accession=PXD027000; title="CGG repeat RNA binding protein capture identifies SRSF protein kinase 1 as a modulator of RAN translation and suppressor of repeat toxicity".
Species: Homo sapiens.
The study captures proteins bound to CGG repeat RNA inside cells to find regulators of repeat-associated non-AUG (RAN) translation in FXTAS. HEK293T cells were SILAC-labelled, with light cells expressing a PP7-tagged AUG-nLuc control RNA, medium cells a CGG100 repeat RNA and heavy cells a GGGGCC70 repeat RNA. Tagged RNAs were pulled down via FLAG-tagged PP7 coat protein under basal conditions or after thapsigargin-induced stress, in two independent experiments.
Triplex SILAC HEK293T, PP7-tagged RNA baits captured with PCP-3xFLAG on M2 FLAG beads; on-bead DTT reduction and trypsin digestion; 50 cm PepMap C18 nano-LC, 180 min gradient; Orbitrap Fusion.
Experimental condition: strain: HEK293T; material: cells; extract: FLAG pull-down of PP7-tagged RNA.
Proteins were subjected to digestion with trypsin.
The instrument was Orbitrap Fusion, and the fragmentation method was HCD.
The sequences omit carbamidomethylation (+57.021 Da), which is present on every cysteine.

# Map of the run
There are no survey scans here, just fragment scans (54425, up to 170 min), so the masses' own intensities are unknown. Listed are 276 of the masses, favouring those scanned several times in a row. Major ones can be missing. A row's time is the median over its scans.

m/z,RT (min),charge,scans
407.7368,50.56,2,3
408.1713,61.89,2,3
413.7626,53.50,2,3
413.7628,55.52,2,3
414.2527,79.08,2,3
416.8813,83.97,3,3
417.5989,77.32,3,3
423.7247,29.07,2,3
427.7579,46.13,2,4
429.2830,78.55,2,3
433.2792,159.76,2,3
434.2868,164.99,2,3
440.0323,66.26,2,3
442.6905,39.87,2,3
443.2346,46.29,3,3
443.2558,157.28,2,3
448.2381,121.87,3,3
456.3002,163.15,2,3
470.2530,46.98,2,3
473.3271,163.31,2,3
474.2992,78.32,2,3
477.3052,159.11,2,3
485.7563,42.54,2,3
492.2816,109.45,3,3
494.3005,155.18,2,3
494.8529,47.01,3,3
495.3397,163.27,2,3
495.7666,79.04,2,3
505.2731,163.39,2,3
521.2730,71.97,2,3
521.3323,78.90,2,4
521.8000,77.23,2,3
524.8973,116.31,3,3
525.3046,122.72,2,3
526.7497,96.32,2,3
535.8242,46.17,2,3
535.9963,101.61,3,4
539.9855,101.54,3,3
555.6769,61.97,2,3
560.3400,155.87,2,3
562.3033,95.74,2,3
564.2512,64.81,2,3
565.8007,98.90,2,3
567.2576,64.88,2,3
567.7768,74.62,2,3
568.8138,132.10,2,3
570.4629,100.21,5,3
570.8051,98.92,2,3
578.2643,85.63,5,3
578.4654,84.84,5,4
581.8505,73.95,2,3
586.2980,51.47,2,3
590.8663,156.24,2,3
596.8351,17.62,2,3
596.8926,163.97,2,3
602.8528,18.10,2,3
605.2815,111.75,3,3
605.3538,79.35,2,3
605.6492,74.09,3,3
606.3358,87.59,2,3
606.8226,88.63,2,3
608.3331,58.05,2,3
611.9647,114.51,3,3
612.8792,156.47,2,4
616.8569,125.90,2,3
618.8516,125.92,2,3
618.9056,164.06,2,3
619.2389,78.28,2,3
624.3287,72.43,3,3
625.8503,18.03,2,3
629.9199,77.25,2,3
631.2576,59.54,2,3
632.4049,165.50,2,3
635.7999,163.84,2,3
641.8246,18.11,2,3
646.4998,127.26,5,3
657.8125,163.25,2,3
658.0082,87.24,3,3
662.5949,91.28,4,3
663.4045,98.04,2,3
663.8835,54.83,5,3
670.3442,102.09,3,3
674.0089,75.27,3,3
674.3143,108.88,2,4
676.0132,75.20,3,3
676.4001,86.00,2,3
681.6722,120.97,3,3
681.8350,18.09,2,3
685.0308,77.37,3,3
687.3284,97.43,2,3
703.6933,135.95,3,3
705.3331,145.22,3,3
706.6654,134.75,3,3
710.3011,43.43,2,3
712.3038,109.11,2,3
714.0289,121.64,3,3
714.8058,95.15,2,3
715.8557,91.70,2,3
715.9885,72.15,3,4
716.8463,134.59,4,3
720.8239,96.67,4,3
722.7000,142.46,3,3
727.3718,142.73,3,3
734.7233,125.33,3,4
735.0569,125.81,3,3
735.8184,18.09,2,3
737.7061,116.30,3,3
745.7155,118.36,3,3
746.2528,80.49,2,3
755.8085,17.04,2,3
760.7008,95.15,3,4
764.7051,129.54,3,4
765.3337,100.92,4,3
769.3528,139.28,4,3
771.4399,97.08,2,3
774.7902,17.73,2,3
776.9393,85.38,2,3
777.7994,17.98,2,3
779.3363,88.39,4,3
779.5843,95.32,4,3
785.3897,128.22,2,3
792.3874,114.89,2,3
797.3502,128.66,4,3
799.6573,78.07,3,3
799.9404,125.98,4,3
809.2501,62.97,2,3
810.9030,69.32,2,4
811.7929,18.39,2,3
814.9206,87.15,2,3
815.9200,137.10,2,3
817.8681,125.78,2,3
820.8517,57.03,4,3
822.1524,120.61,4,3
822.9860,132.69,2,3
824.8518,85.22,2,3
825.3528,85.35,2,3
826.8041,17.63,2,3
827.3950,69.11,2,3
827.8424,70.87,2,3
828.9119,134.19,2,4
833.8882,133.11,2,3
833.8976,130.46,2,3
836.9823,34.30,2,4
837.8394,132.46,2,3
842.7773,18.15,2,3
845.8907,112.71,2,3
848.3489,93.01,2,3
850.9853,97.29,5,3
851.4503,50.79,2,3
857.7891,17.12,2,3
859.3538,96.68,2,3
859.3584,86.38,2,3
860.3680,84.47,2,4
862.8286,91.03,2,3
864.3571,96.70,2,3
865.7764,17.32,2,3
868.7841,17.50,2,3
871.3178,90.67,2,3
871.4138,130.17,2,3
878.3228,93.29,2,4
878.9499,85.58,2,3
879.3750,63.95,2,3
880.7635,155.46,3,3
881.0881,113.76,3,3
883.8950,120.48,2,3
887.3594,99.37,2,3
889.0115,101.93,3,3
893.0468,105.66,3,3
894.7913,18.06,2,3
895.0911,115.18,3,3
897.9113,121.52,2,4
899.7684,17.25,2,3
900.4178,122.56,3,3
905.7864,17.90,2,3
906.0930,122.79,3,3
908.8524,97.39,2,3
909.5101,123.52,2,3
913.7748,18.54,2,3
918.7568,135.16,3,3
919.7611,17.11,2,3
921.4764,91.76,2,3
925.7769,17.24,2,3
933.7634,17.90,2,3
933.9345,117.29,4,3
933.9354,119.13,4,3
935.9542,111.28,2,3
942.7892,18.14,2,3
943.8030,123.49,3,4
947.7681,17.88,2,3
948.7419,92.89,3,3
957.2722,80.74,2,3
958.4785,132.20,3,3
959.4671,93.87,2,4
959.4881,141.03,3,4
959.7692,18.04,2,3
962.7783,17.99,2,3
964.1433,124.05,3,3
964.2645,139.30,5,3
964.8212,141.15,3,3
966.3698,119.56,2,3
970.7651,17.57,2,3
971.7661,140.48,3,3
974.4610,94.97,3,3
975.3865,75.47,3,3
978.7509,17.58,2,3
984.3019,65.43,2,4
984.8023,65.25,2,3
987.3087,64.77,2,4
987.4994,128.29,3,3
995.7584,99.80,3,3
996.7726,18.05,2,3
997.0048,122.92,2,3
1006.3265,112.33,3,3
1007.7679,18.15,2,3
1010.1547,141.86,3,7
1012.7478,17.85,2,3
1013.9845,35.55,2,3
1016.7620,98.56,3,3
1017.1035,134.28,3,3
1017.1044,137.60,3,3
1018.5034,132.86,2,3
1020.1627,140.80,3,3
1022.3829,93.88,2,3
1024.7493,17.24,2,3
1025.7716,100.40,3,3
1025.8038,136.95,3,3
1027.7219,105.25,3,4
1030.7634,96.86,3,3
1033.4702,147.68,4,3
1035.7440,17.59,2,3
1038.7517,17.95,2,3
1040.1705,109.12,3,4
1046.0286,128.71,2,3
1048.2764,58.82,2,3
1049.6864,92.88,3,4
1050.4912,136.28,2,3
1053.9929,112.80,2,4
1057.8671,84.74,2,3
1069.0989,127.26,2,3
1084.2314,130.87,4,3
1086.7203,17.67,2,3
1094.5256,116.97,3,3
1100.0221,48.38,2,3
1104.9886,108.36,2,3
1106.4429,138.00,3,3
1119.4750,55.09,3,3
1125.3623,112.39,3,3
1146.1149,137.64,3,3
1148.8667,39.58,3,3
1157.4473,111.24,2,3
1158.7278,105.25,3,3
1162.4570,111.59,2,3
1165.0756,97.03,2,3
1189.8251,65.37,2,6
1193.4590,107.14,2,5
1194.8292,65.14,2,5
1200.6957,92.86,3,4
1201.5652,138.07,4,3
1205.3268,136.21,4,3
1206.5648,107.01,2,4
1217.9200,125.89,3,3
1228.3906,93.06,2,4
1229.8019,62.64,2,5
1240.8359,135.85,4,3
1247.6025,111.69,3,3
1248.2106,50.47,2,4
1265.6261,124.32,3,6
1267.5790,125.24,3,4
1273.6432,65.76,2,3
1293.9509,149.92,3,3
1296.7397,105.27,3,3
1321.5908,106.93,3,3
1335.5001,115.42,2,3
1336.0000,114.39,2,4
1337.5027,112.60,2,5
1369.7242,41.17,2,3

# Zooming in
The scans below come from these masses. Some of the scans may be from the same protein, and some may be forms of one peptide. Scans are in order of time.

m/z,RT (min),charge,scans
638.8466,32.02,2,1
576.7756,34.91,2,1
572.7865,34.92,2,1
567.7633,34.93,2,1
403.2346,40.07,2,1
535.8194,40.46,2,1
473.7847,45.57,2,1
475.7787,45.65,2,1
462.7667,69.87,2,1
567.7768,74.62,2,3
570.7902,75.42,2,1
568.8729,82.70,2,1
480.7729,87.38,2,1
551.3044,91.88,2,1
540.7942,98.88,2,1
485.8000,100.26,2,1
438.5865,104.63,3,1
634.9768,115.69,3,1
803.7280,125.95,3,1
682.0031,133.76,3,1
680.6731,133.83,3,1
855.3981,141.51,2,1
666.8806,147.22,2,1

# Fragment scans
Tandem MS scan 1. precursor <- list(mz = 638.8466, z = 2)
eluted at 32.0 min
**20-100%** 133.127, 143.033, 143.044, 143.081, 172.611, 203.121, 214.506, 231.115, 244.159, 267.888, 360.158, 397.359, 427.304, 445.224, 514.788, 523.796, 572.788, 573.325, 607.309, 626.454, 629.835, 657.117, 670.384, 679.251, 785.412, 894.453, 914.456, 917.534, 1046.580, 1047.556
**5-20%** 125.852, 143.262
Best candidate: MVEK(+4.03)DQDGGR(+6.02)K(+4.03) (99%)
Source protein: Small ribosomal subunit protein eS19 (RPS19, P39019)
Ion assignments: 785.412 y7 | 203.121 a2 | 1046.580 y9 | 670.384 y6 | 514.788 y9-H2O^2+ | 427.304 y4 | 629.835 precursor-H2O^2+ | 917.534 y8 | 231.115 b2 | 573.325 y10^2+ | 523.796 y9^2+ | 607.309 b5 | 133.127 y1-H2O | 360.158 b3

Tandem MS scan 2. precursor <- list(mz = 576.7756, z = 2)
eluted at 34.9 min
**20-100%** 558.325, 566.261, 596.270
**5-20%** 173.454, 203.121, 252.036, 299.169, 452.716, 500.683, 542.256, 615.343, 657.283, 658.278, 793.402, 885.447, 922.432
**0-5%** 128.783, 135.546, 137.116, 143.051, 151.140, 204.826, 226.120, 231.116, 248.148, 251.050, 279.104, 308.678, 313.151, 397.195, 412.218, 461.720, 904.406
Compared with scan 1, this peptide measures about 124.14 Da lighter. Shared peaks include scan 1's b2. Moved by the same mass, divided by the ion's charge: scan 1's y9 to 922.432 (y8 here), y9^2+ to 461.720 (y8^2+ here).
Best candidate: MVEK(+8.01)DQDGGR(+10.01) (99%)
Source protein: Small ribosomal subunit protein eS19 (RPS19, P39019)
Ion assignments: 203.121 a2 | 922.432 y8 | 657.283 y6 | 542.256 y5 | 299.169 y3 | 452.716 y8-H2O^2+ | 231.116 b2 | 461.720 y8^2+ | 397.195 y7^2+

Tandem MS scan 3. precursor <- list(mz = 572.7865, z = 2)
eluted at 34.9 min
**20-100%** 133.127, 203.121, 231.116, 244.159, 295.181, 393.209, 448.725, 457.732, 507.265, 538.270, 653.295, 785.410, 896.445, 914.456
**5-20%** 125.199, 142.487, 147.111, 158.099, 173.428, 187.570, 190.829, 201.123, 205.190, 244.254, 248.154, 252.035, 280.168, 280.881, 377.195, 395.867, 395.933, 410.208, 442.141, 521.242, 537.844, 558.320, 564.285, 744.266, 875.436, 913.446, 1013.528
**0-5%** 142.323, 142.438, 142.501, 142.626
Against scan 1, this peptide measures about 132.12 Da lighter. The peaks in common include scan 1's b2. Moved by the same mass: scan 1's y4 to 295.181 (y3 here), y6 to 538.270 (y5 here), y7 to 653.295 (y6 here), y8 to 785.410 (y7 here), y9 to 914.456 (y8 here).
Best candidate: MVEK(+4.03)DQDGGR(+6.02) (99%)
Source protein: Small ribosomal subunit protein eS19 (RPS19, P39019)
Ion assignments: 914.456 y8 | 203.121 a2 | 653.295 y6 | 785.410 y7 | 538.270 y5 | 295.181 y3 | 231.116 b2 | 448.725 y8-H2O^2+ | 393.209 y7^2+ | 896.445 y8-H2O | 507.265 y9^2+ | 457.732 y8^2+ | 1013.528 y9 | 521.242 y5-NH3 | 410.208 y4 | 248.154 int K(+4.03)D | 377.195 int EK(+4.03)D

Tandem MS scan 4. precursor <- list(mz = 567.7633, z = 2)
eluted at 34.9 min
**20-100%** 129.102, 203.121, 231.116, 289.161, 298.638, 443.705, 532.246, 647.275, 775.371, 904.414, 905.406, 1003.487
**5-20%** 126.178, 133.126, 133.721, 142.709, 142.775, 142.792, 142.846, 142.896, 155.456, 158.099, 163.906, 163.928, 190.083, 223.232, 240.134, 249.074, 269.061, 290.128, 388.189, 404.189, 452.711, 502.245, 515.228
Compared with scan 3, the neutral mass is about 10.05 Da lighter. The peaks in common include that scan's b2. Shifted by that mass, divided by the ion's charge: scan 3's y7 to 775.371, y7^2+ to 388.189, y8 to 904.414, y8^2+ to 452.711, y9 to 1003.487.
Best candidate: MVEKDQDGGR (99%)
Source protein: Small ribosomal subunit protein eS19 (RPS19, P39019)
Ion assignments: 904.414 y8 | 203.121 a2 | 647.275 y6 | 775.371 y7 | 289.161 y3 | 231.116 b2 | 532.246 y5 | 443.705 y8-H2O^2+ | 1003.487 y9 | 452.711 y8^2+ | 388.189 y7^2+ | 502.245 y9^2+ | 404.189 y4

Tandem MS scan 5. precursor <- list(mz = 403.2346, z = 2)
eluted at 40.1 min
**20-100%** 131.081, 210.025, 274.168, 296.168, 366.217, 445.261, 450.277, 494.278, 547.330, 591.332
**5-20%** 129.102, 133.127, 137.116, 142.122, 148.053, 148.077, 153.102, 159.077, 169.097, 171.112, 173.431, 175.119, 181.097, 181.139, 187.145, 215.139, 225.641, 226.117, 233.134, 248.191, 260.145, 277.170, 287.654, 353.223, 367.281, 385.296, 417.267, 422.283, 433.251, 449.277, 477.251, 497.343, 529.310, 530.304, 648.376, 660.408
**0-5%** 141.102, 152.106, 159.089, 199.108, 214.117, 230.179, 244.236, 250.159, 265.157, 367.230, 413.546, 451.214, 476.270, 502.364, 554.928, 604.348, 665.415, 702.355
Best candidate: LTPQGQR(+6.02) (95%)
Source protein: Small ribosomal subunit protein eS19 (RPS19, P39019)
Ion assignments: 591.332 y5 | 494.278 y4 | 296.168 y5^2+ | 366.217 y3 | 181.139 y1 | 187.145 a2 | 477.251 y4-NH3 | 215.139 b2 | 287.654 y5-NH3^2+ | 476.270 y4-H2O

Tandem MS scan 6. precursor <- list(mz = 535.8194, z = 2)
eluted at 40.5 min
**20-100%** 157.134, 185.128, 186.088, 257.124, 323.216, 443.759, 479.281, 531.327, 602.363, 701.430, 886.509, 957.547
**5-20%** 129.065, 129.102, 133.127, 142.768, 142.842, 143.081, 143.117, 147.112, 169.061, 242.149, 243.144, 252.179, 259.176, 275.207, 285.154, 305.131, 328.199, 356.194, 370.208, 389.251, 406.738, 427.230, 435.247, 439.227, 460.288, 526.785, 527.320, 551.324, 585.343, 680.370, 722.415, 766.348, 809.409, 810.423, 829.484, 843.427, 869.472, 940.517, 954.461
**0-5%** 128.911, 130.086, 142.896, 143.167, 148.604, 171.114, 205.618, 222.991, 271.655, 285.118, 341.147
Best candidate: IAGQVAAANKK (99%)
Source protein: Small ribosomal subunit protein eS19 (RPS19, P39019)
Ion assignments: 602.363 y6 | 886.509 y9 | 701.430 y7 | 185.128 b2 | 957.547 y10 | 157.134 a2 | 479.281 y10^2+ | 531.327 y5 | 443.759 y9^2+ | 257.124 int AGQ | 186.088 int GQ | 370.208 b4 | 129.102 y1-H2O | 460.288 y4 | 356.194 int AGQV | 389.251 y3 | 869.472 y9-NH3 | 406.738 y8-NH3^2+ | 275.207 y2 | 242.149 b3 | 147.112 y1 | 829.484 y8 | 435.247 y9-NH3^2+ | 585.343 y6-NH3 | 285.154 int GQV | 129.065 int AG | 940.517 y10-NH3 | 243.144 int NK | 143.081 int AA | 143.117 int VA-CO | 171.114 int VA | 130.086 y1-NH3

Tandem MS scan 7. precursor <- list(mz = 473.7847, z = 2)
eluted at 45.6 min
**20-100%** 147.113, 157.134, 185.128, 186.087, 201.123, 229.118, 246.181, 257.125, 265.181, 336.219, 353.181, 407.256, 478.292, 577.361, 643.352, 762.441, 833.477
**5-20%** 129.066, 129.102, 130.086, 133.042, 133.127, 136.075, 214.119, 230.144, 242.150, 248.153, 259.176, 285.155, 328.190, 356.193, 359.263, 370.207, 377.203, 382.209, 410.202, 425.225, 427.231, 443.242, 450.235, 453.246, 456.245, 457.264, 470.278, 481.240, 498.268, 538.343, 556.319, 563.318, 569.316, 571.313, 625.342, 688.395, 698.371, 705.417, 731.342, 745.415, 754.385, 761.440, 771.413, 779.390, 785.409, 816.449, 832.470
Against scan 6, this peptide measures about 124.07 Da lighter. The peaks in common include that scan's b2, b3 and b4. Shifted by that mass: scan 6's y3 to 265.181 (y2 here), y4 to 336.219 (y3 here), y5 to 407.256 (y4 here), y6 to 478.292 (y5 here), y7 to 577.361 (y6 here).
Best candidate: IAGQVAAANK(+4.03) (99%)
Source protein: Small ribosomal subunit protein eS19 (RPS19, P39019)
Ion assignments: 762.441 y8 | 833.477 y9 | 157.134 a2 | 478.292 y5 | 185.128 b2 | 577.361 y6 | 407.256 y4 | 353.181 b4-NH3 | 336.219 y3 | 257.125 int AGQ | 186.087 int GQ | 265.181 y2 | 356.193 int AGQV | 133.127 y1-H2O | 242.150 b3 | 745.415 y8-NH3 | 285.155 int GQV | 248.153 y2-NH3 | 370.207 b4 | 129.066 int AG | 688.395 y7-NH3 | 816.449 y9-NH3 | 705.417 y7 | 214.119 int AAA

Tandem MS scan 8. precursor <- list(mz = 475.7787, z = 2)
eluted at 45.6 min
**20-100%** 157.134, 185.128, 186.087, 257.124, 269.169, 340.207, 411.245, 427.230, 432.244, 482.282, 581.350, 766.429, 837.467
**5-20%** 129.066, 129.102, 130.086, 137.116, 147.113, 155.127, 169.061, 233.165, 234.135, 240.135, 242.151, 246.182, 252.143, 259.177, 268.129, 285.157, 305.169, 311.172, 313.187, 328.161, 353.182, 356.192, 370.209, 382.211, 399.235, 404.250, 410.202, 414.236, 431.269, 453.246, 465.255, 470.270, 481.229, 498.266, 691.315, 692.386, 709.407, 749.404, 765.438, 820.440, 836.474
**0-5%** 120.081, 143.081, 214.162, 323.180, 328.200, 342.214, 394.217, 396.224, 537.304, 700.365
Relative to scan 7, this peptide measures about 3.99 Da heavier. Recurring here: that scan's b2, b3 and b4. Shifted by that mass: that scan's y2 to 269.169, y3 to 340.207, y4 to 411.245, y5 to 482.282, y6 to 581.350.
Best candidate: IAGQVAAANK(+8.01) (99%)
Source protein: Small ribosomal subunit protein eS19 (RPS19, P39019)
Ion assignments: 766.429 y8 | 837.467 y9 | 157.134 a2 | 482.282 y5 | 581.350 y6 | 185.128 b2 | 411.245 y4 | 340.207 y3 | 269.169 y2 | 186.087 int GQ | 257.124 int AGQ | 137.116 y1-H2O | 356.192 int AGQV | 242.151 b3 | 285.157 int GQV | 370.209 b4 | 749.404 y8-NH3 | 328.161 int AAAN | 692.386 y7-NH3 | 252.143 y2-NH3 | 709.407 y7 | 820.440 y9-NH3 | 155.127 y1 | 353.182 b4-NH3 | 313.187 int VAAA | 465.255 y5-NH3 | 129.066 int AG | 323.180 y3-NH3 | 143.081 int AA | 342.214 a4 | 394.217 y4-NH3

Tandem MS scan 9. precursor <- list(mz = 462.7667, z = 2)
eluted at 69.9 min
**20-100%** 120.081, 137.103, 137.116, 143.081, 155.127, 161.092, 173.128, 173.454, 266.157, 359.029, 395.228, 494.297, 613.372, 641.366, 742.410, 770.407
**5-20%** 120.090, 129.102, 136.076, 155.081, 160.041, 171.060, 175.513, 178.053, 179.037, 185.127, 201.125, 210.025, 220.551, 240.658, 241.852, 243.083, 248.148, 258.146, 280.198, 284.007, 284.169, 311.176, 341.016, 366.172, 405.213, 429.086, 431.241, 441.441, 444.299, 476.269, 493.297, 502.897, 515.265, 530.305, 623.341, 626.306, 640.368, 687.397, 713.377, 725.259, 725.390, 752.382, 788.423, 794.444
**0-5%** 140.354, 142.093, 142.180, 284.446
Best candidate: R(+10.01)LDVFEK(+8.01) (99%)
Source protein: 26S proteasome non-ATPase regulatory subunit 1 (PSMD1, Q99460)
Ion assignments: 494.297 b4 | 641.366 b5 | 395.228 b3 | 770.407 b6 | 742.410 a6 | 155.127 y1 | 137.116 y1-H2O | 120.081 immonium F | 613.372 a5 | 266.157 y2-H2O | 284.169 y2 | 530.305 y4 | 431.241 y3 | 280.198 b2

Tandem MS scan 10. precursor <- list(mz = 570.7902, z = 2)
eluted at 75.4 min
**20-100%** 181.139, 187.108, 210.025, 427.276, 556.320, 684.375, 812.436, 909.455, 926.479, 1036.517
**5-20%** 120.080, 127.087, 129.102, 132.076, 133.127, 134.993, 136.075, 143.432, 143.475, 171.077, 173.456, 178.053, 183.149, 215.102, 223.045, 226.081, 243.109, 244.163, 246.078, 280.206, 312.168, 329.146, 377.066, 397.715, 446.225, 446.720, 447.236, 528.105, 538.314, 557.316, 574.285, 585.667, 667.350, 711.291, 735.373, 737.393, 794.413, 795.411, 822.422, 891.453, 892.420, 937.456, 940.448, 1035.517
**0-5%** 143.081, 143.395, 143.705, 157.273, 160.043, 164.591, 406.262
Best candidate: DVNQQEFVR(+6.02) (99%)
Source protein: Small ribosomal subunit protein eS19 (RPS19, P39019)
Ion assignments: 187.108 a2 | 926.479 y7 | 684.375 y5 | 556.320 y4 | 812.436 y6 | 909.455 y7-NH3 | 427.276 y3 | 181.139 y1 | 215.102 b2 | 795.411 y6-NH3 | 120.080 immonium F | 280.206 y2 | 667.350 y5-NH3 | 243.109 int NQ | 397.715 y6-H2O^2+ | 329.146 b3

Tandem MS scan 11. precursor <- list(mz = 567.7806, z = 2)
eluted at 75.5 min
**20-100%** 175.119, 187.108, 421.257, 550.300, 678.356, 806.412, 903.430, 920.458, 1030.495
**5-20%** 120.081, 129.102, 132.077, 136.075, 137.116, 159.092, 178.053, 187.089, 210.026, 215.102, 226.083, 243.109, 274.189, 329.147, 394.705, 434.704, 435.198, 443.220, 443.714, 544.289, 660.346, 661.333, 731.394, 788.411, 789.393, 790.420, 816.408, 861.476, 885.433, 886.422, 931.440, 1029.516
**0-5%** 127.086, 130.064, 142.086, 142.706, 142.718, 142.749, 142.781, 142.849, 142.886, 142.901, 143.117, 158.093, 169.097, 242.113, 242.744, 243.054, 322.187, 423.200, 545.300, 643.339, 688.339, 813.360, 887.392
Against scan 10, the neutral mass is about 6.02 Da lighter. Shared peaks include that scan's b2 and b3. Shifted by that mass: scan 10's y1 to 175.119, y2 to 274.189, y3 to 421.257, y4 to 550.300, y5 to 678.356.
Best candidate: DVNQQEFVR (99%)
Source protein: Small ribosomal subunit protein eS19 (RPS19, P39019)
Ion assignments: 187.108 a2 | 920.458 y7 | 678.356 y5 | 550.300 y4 | 806.412 y6 | 903.430 y7-NH3 | 175.119 y1 | 421.257 y3 | 789.393 y6-NH3 | 215.102 b2 | 661.333 y5-NH3 | 274.189 y2 | 243.109 int NQ | 120.081 immonium F | 394.705 y6-H2O^2+ | 660.346 y5-H2O | 788.411 y6-H2O | 329.147 b3 | 158.093 y1-NH3

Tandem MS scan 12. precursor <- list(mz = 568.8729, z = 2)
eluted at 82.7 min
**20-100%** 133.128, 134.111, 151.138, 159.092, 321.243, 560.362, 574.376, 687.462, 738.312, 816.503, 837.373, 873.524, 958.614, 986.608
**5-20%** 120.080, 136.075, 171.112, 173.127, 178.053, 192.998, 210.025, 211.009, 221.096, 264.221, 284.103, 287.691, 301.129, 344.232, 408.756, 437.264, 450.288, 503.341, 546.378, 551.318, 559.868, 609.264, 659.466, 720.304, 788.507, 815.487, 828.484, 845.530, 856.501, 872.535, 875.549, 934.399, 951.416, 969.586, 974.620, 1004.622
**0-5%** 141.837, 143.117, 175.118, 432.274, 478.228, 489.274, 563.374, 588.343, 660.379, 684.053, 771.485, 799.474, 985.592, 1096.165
Best candidate: R(+6.02)VLQALEGLK(+4.03) (99%)
Source protein: Small ribosomal subunit protein eS19 (RPS19, P39019)
Ion assignments: 873.524 b8 | 958.614 a9 | 986.608 b9 | 816.503 b7 | 574.376 b5 | 151.138 y1 | 687.462 b6 | 321.243 y3 | 560.362 precursor-NH3^2+ | 133.128 y1-H2O | 134.111 y1-NH3 | 788.507 a7 | 659.466 a6 | 845.530 a8 | 450.288 y4 | 559.868 precursor-H2O^2+ | 875.549 y8 | 264.221 y2 | 503.341 b4 | 856.501 b8-NH3 | 344.232 b6^2+ | 546.378 a5 | 974.620 y9 | 171.112 int GL | 287.691 b5^2+ | 969.586 b9-NH3 | 437.264 b8^2+ | 408.756 b7^2+ | 563.374 y5 | 799.474 b7-NH3 | 432.274 y4-H2O | 143.117 int GL-CO

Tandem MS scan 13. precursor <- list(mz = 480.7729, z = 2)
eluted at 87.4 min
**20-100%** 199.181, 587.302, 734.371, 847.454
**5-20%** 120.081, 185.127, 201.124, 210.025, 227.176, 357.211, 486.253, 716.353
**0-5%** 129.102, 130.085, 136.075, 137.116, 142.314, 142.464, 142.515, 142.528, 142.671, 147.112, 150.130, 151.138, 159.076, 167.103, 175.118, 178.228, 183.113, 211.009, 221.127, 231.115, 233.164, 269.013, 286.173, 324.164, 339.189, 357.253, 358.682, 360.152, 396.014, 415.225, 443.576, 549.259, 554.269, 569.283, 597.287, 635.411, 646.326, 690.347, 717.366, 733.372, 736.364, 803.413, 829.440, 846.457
Best candidate: ILFTEATR(+10.01) (99%)
Source protein: 26S proteasome non-ATPase regulatory subunit 8 (PSMD8, P48556)
Ion assignments: 734.371 y6 | 199.181 a2 | 587.302 y5 | 847.454 y7 | 227.176 b2 | 120.081 immonium F | 486.253 y4 | 357.211 y3 | 716.353 y6-H2O | 185.127 y1 | 569.283 y5-H2O | 829.440 y7-H2O | 286.173 y2 | 358.682 y6-H2O^2+ | 415.225 y7-H2O^2+

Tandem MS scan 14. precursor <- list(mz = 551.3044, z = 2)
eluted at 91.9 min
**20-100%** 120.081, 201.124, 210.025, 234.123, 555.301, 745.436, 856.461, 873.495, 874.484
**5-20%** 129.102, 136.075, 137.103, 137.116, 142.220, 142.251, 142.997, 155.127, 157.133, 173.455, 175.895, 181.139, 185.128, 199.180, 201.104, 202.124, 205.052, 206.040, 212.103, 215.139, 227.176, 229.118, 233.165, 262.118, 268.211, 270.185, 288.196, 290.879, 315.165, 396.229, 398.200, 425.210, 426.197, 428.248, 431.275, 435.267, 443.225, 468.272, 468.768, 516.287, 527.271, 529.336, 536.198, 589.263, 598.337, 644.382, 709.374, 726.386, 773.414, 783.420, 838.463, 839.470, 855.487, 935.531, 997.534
Best candidate: DIQTNVYIK(+8.01) (99%)
Source protein: 26S proteasome non-ATPase regulatory subunit 8 (PSMD8, P48556)
Ion assignments: 201.124 a2 | 873.495 y7 | 745.436 y6 | 856.461 y7-NH3 | 431.275 y3 | 136.075 immonium Y | 268.211 y2 | 644.382 y5 | 428.248 y7-H2O^2+ | 155.127 y1 | 137.116 y1-H2O | 443.225 int QTNV | 229.118 b2 | 855.487 y7-H2O | 315.165 int TNV

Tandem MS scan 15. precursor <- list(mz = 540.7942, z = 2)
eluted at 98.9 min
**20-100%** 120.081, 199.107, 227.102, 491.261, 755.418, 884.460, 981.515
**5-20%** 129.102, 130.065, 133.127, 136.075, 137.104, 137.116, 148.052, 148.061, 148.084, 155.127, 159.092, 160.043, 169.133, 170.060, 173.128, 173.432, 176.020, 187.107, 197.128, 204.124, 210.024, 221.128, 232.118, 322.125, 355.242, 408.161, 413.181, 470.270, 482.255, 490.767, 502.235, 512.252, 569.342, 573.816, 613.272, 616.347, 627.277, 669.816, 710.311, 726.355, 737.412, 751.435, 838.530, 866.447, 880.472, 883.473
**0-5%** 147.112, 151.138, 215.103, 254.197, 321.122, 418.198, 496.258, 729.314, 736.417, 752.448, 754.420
Best candidate: VPEWVDTVK(+8.01) (99%)
Source protein: Small ribosomal subunit protein eS19 (RPS19, P39019)
Ion assignments: 491.261 y8^2+ | 755.418 y6 | 884.460 y7 | 227.102 int PE | 981.515 y8 | 199.107 int PE-CO | 155.127 y1 | 159.092 immonium W | 569.342 y5 | 470.270 y4 | 355.242 y3 | 169.133 a2 | 866.447 y7-H2O | 137.116 y1-H2O | 187.107 int VD-CO | 627.277 int PEWVD | 413.181 int PEW | 197.128 b2 | 482.255 y8-H2O^2+ | 512.252 b4 | 726.355 b6 | 737.412 y6-H2O | 254.197 y2 | 215.103 int VD

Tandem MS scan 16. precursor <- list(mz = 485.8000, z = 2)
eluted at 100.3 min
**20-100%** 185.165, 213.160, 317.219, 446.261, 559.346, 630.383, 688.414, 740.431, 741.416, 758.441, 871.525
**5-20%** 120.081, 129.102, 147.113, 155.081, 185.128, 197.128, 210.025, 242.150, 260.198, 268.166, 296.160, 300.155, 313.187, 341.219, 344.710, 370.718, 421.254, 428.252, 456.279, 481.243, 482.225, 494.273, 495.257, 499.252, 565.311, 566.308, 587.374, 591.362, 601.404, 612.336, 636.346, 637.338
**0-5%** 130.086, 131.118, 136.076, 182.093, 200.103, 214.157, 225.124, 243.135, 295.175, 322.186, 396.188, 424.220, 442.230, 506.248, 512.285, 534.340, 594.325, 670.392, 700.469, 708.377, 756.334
Best candidate: VLQALEGLK (99%)
Source protein: Small ribosomal subunit protein eS19 (RPS19, P39019)
Ion assignments: 185.165 a2 | 758.441 y7 | 630.383 y6 | 741.416 y7-NH3 | 317.219 y3 | 559.346 y5 | 871.525 y8 | 446.261 y4 | 740.431 y7-H2O | 213.160 b2 | 370.718 y7-H2O^2+ | 147.113 y1 | 242.150 int LQ | 185.128 int AL | 300.155 int LEG | 313.187 int LQA | 428.252 y4-H2O | 129.102 y1-H2O | 341.219 b3 | 260.198 y2 | 225.124 int LE-H2O | 214.157 int LQ-CO | 200.103 int QA | 130.086 y1-NH3 | 442.230 int QALE | 243.135 int LE

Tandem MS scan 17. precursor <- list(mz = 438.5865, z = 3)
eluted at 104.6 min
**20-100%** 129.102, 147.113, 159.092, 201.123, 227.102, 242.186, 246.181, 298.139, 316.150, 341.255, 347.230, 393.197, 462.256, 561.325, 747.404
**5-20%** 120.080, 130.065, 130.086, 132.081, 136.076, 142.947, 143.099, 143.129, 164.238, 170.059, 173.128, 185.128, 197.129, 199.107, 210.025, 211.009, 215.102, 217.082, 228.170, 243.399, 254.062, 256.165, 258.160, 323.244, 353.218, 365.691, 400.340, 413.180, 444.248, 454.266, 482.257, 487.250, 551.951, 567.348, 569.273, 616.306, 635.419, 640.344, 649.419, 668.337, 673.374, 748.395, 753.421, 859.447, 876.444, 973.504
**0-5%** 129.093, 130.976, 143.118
Best candidate: LKVPEWVDTVK (99%)
Source protein: Small ribosomal subunit protein eS19 (RPS19, P39019)
Ion assignments: 159.092 immonium W | 462.256 y4 | 561.325 y5 | 129.102 y1-H2O | 347.230 y3 | 747.404 y6 | 201.123 int TV | 147.113 y1 | 227.102 int PE | 242.186 b2 | 298.139 int VDT-H2O | 341.255 b3 | 316.150 int VDT | 246.181 y2 | 130.086 y1-NH3 | 217.082 int DT | 567.348 b5 | 973.504 y8 | 199.107 int PE-CO | 487.250 y8^2+ | 444.248 y4-H2O | 413.180 int PEW | 454.266 int KVPE | 753.421 b6 | 365.691 y6-NH3^2+ | 323.244 b3-H2O | 197.129 int VP | 876.444 y7 | 228.170 y2-H2O | 173.128 int TV-CO | 215.102 int VD

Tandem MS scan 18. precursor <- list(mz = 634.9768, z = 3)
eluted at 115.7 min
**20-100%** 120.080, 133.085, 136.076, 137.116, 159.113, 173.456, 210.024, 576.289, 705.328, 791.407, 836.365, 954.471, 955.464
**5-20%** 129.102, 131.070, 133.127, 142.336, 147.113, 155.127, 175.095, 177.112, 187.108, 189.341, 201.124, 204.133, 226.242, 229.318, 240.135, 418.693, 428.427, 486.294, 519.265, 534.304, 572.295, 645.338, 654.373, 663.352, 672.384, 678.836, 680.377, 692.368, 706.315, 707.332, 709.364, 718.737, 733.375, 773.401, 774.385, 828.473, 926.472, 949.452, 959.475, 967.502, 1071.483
Best candidate: HPVSLEQYLMEGSYNK(+8.01) (99%)
Source protein: 26S proteasome non-ATPase regulatory subunit 8 (PSMD8, P48556)
Ion assignments: 136.076 immonium Y | 836.365 y7 | 791.407 b7 | 159.113 int VS-CO | 954.471 b8 | 576.289 y5 | 705.328 y6 | 137.116 y1-H2O | 949.452 y8 | 663.352 b6 | 534.304 b5 | 926.472 a8 | 519.265 y4 | 645.338 b6-H2O | 774.385 b7-NH3 | 187.108 int VS | 155.127 y1 | 201.124 int SL | 773.401 b7-H2O | 418.693 y7^2+

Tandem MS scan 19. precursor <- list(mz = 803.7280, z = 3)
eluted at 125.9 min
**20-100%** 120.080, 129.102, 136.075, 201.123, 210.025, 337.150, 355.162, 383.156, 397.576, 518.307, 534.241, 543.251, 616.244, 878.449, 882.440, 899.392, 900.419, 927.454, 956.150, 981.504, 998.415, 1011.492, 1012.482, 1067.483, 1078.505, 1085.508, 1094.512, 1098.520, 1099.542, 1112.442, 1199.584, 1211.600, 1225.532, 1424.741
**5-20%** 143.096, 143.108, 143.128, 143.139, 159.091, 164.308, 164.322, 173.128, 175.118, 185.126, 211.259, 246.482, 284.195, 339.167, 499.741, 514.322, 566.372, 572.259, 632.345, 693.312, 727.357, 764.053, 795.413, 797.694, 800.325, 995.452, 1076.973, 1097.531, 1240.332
Best candidate: TPEQCPSVVSLLSESYNPHVR(+10.01) (98%)
Source protein: 26S proteasome non-ATPase regulatory subunit 1 (PSMD1, Q99460)
Ion assignments: 1098.520 y9 | 355.162 int PEQ | 1067.483 b10-H2O | 136.075 immonium Y | 899.392 b8 | 518.307 y4 | 882.440 y7 | 1211.600 y10 | 1085.508 b10 | 337.150 int PEQ-H2O | 1011.492 y8 | 616.244 b5 | 800.325 b7 | 632.345 y5 | 1097.531 y19-NH3^2+ | 795.413 y6 | 284.195 y2 | 185.126 y1

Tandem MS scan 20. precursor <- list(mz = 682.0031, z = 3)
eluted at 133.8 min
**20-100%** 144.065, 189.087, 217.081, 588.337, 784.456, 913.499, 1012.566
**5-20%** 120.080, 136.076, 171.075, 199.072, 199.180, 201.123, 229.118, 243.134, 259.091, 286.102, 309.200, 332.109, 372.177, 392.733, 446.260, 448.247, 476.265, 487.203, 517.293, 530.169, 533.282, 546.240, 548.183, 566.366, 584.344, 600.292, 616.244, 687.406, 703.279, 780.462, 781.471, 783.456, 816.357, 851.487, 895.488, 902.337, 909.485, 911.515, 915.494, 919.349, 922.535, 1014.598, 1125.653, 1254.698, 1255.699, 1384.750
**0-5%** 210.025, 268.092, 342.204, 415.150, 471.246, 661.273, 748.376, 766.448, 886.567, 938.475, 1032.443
Best candidate: DTSEDIEELVEPVAAHGPK(+8.01) (99%)
Source protein: 26S proteasome non-ATPase regulatory subunit 1 (PSMD1, Q99460)
Ion assignments: 784.456 y8 | 913.499 y9 | 189.087 a2 | 1012.566 y10 | 217.081 b2 | 588.337 y6 | 332.109 int SED | 199.072 b2-H2O | 392.733 y8^2+ | 487.203 int EDIE | 372.177 int IEE | 286.102 b3-H2O | 1125.653 y11 | 201.123 int DI-CO | 259.091 int EE | 446.260 y4 | 895.488 y9-H2O | 517.293 y5 | 1255.699 y12 iso1 | 448.247 y9-H2O^2+ | 229.118 int DI | 919.349 b8 | 530.169 b5-H2O | 1254.698 y12 | 243.134 int IE | 476.265 int PVAAH | 309.200 y3 | 548.183 b5 | 533.282 int PVAAHG | 687.406 y7 | 342.204 int ELV | 1032.443 b9 | 661.273 b6 | 415.150 b4-H2O | 471.246 int EELV

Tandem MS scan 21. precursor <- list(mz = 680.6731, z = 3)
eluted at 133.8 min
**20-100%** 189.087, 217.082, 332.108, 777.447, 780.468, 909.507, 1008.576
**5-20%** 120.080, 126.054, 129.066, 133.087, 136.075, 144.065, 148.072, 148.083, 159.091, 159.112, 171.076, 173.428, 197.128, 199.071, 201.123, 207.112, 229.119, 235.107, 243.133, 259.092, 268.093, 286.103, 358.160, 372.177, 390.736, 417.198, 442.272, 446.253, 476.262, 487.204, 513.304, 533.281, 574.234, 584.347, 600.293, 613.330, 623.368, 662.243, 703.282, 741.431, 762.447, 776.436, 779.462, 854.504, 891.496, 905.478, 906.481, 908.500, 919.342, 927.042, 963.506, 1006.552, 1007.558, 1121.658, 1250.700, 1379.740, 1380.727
Compared with scan 20, this peptide measures about 3.99 Da lighter. Recurring here: that scan's b2 and b8. Shifted by that mass, divided by the ion's charge: that scan's y4 to 442.272, y5 to 513.304, y6 to 584.347, y8 to 780.468, y8^2+ to 390.736.
Best candidate: DTSEDIEELVEPVAAHGPK(+4.03) (99%)
Source protein: 26S proteasome non-ATPase regulatory subunit 1 (PSMD1, Q99460)
Ion assignments: 780.468 y8 | 909.507 y9 | 189.087 a2 | 1008.576 y10 | 217.082 b2 | 332.108 int SED | 584.347 y6 | 1121.658 y11 | 199.071 b2-H2O | 390.736 y8^2+ | 259.092 int EE | 442.272 y4 | 372.177 int IEE | 446.253 y9-H2O^2+ | 487.204 int EDIE | 201.123 int DI-CO | 358.160 int EDI | 286.103 b3-H2O | 891.496 y9-H2O | 919.342 b8 | 229.119 int DI | 1250.700 y12 | 533.281 int PVAAHG | 243.133 int IE | 1379.740 y13 | 476.262 int PVAAH | 197.128 int PV | 513.304 y5

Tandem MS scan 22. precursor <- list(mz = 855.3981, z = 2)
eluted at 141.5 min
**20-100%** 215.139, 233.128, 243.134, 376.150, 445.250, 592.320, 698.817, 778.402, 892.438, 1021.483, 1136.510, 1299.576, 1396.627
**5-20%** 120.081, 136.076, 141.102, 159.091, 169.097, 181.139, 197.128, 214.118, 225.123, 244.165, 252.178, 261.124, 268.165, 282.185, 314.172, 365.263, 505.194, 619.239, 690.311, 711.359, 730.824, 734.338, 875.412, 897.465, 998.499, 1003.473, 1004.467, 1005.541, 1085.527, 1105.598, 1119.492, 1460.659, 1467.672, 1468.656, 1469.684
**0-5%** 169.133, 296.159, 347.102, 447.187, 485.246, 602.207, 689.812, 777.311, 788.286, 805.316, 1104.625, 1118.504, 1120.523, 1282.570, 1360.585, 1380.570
Best candidate: ELAPYDENWFYTR(+6.02) (99%)
Source protein: Small ribosomal subunit protein eS19 (RPS19, P39019)
Ion assignments: 1396.627 y10 | 1136.510 y8 | 1299.576 y9 | 215.139 a2 | 233.128 int PY-CO | 1021.483 y7 | 243.134 b2 | 698.817 y10^2+ | 892.438 y6 | 592.320 y4 | 778.402 y5 | 445.250 y3 | 376.150 int PYD | 136.076 immonium Y | 261.124 int PY | 1467.672 y11 | 282.185 y2 | 505.194 int PYDE | 225.123 b2-H2O | 120.081 immonium F | 181.139 y1 | 734.338 y11^2+ | 690.311 y10-NH3^2+ | 1119.492 y8-NH3 | 1004.467 y7-NH3 | 141.102 int AP-CO | 314.172 b3 | 169.097 int AP | 875.412 y6-NH3 | 159.091 immonium W | 619.239 int PYDEN | 1003.473 y7-H2O | 689.812 y10-H2O^2+ | 296.159 b3-H2O | 805.316 int PYDENW | 447.187 int APYD | 1118.504 y8-H2O

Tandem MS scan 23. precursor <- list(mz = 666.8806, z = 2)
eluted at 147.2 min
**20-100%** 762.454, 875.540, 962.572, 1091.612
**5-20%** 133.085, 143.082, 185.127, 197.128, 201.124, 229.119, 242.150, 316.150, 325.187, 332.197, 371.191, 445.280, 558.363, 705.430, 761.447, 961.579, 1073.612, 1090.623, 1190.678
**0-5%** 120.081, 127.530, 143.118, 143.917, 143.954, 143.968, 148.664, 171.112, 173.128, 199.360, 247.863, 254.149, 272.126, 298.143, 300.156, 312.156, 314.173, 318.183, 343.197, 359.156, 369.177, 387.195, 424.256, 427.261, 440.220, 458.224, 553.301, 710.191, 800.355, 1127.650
Best candidate: AAVESLGFILFR(+10.01) (99%)
Source protein: 26S proteasome non-ATPase regulatory subunit 1 (PSMD1, Q99460)
Ion assignments: 762.454 y6 | 962.572 y8 | 1091.612 y9 | 875.540 y7 | 705.430 y5 | 242.150 b3 | 558.363 y4 | 1190.678 y10 | 445.280 y3 | 143.082 b2 | 229.119 int VE | 1073.612 y9-H2O | 185.127 y1 | 201.124 int SL | 332.197 y2 | 316.150 int VES | 371.191 b4 | 143.118 int AV-CO | 318.183 int LGF | 553.301 b6-H2O | 171.112 int AV | 343.197 a4 | 300.156 int AVE | 458.224 b5 | 120.081 immonium F | 440.220 b5-H2O | 173.128 int SL-CO

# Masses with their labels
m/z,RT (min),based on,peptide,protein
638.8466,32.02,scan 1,MVEK(+4.03)DQDGGR(+6.02)K(+4.03),RPS19
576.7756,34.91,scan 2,MVEK(+8.01)DQDGGR(+10.01),RPS19
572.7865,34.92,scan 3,MVEK(+4.03)DQDGGR(+6.02),RPS19
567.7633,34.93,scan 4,MVEKDQDGGR,RPS19
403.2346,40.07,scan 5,LTPQGQR(+6.02),RPS19
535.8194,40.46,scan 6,IAGQVAAANKK,RPS19
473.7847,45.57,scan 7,IAGQVAAANK(+4.03),RPS19
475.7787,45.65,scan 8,IAGQVAAANK(+8.01),RPS19
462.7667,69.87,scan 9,R(+10.01)LDVFEK(+8.01),PSMD1
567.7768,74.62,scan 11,DVNQQEFVR,RPS19
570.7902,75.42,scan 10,DVNQQEFVR(+6.02),RPS19
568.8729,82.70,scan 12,R(+6.02)VLQALEGLK(+4.03),RPS19
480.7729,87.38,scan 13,ILFTEATR(+10.01),PSMD8
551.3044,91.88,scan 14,DIQTNVYIK(+8.01),PSMD8
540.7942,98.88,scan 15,VPEWVDTVK(+8.01),RPS19
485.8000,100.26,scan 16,VLQALEGLK,RPS19
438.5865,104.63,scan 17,LKVPEWVDTVK,RPS19
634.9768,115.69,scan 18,HPVSLEQYLMEGSYNK(+8.01),PSMD8
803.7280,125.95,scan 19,TPEQCPSVVSLLSESYNPHVR(+10.01),PSMD1
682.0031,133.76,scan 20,DTSEDIEELVEPVAAHGPK(+8.01),PSMD1
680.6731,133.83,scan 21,DTSEDIEELVEPVAAHGPK(+4.03),PSMD1
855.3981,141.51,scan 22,ELAPYDENWFYTR(+6.02),RPS19
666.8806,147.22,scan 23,AAVESLGFILFR(+10.01),PSMD1

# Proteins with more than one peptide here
- Scans 1, 2, 3, 4, 5, 6, 7, 8, 10, 11, 12, 15, 16, 17 and 22: 11 peptides of Small ribosomal subunit protein eS19 (RPS19, P39019). These scans cover residues 8-16, 28-38, 44-56, 102-129 and 134-144 of its 145 residues.
- Scans 9, 19, 20, 21 and 23: 4 peptides of 26S proteasome non-ATPase regulatory subunit 1 (PSMD1, Q99460). These scans cover residues 159-165, 617-649 and 916-934 of its 953 residues.
- Scans 13, 14 and 18: 3 peptides of 26S proteasome non-ATPase regulatory subunit 8 (PSMD8, P48556). These scans cover residues 219-243 and 282-289 of its 350 residues.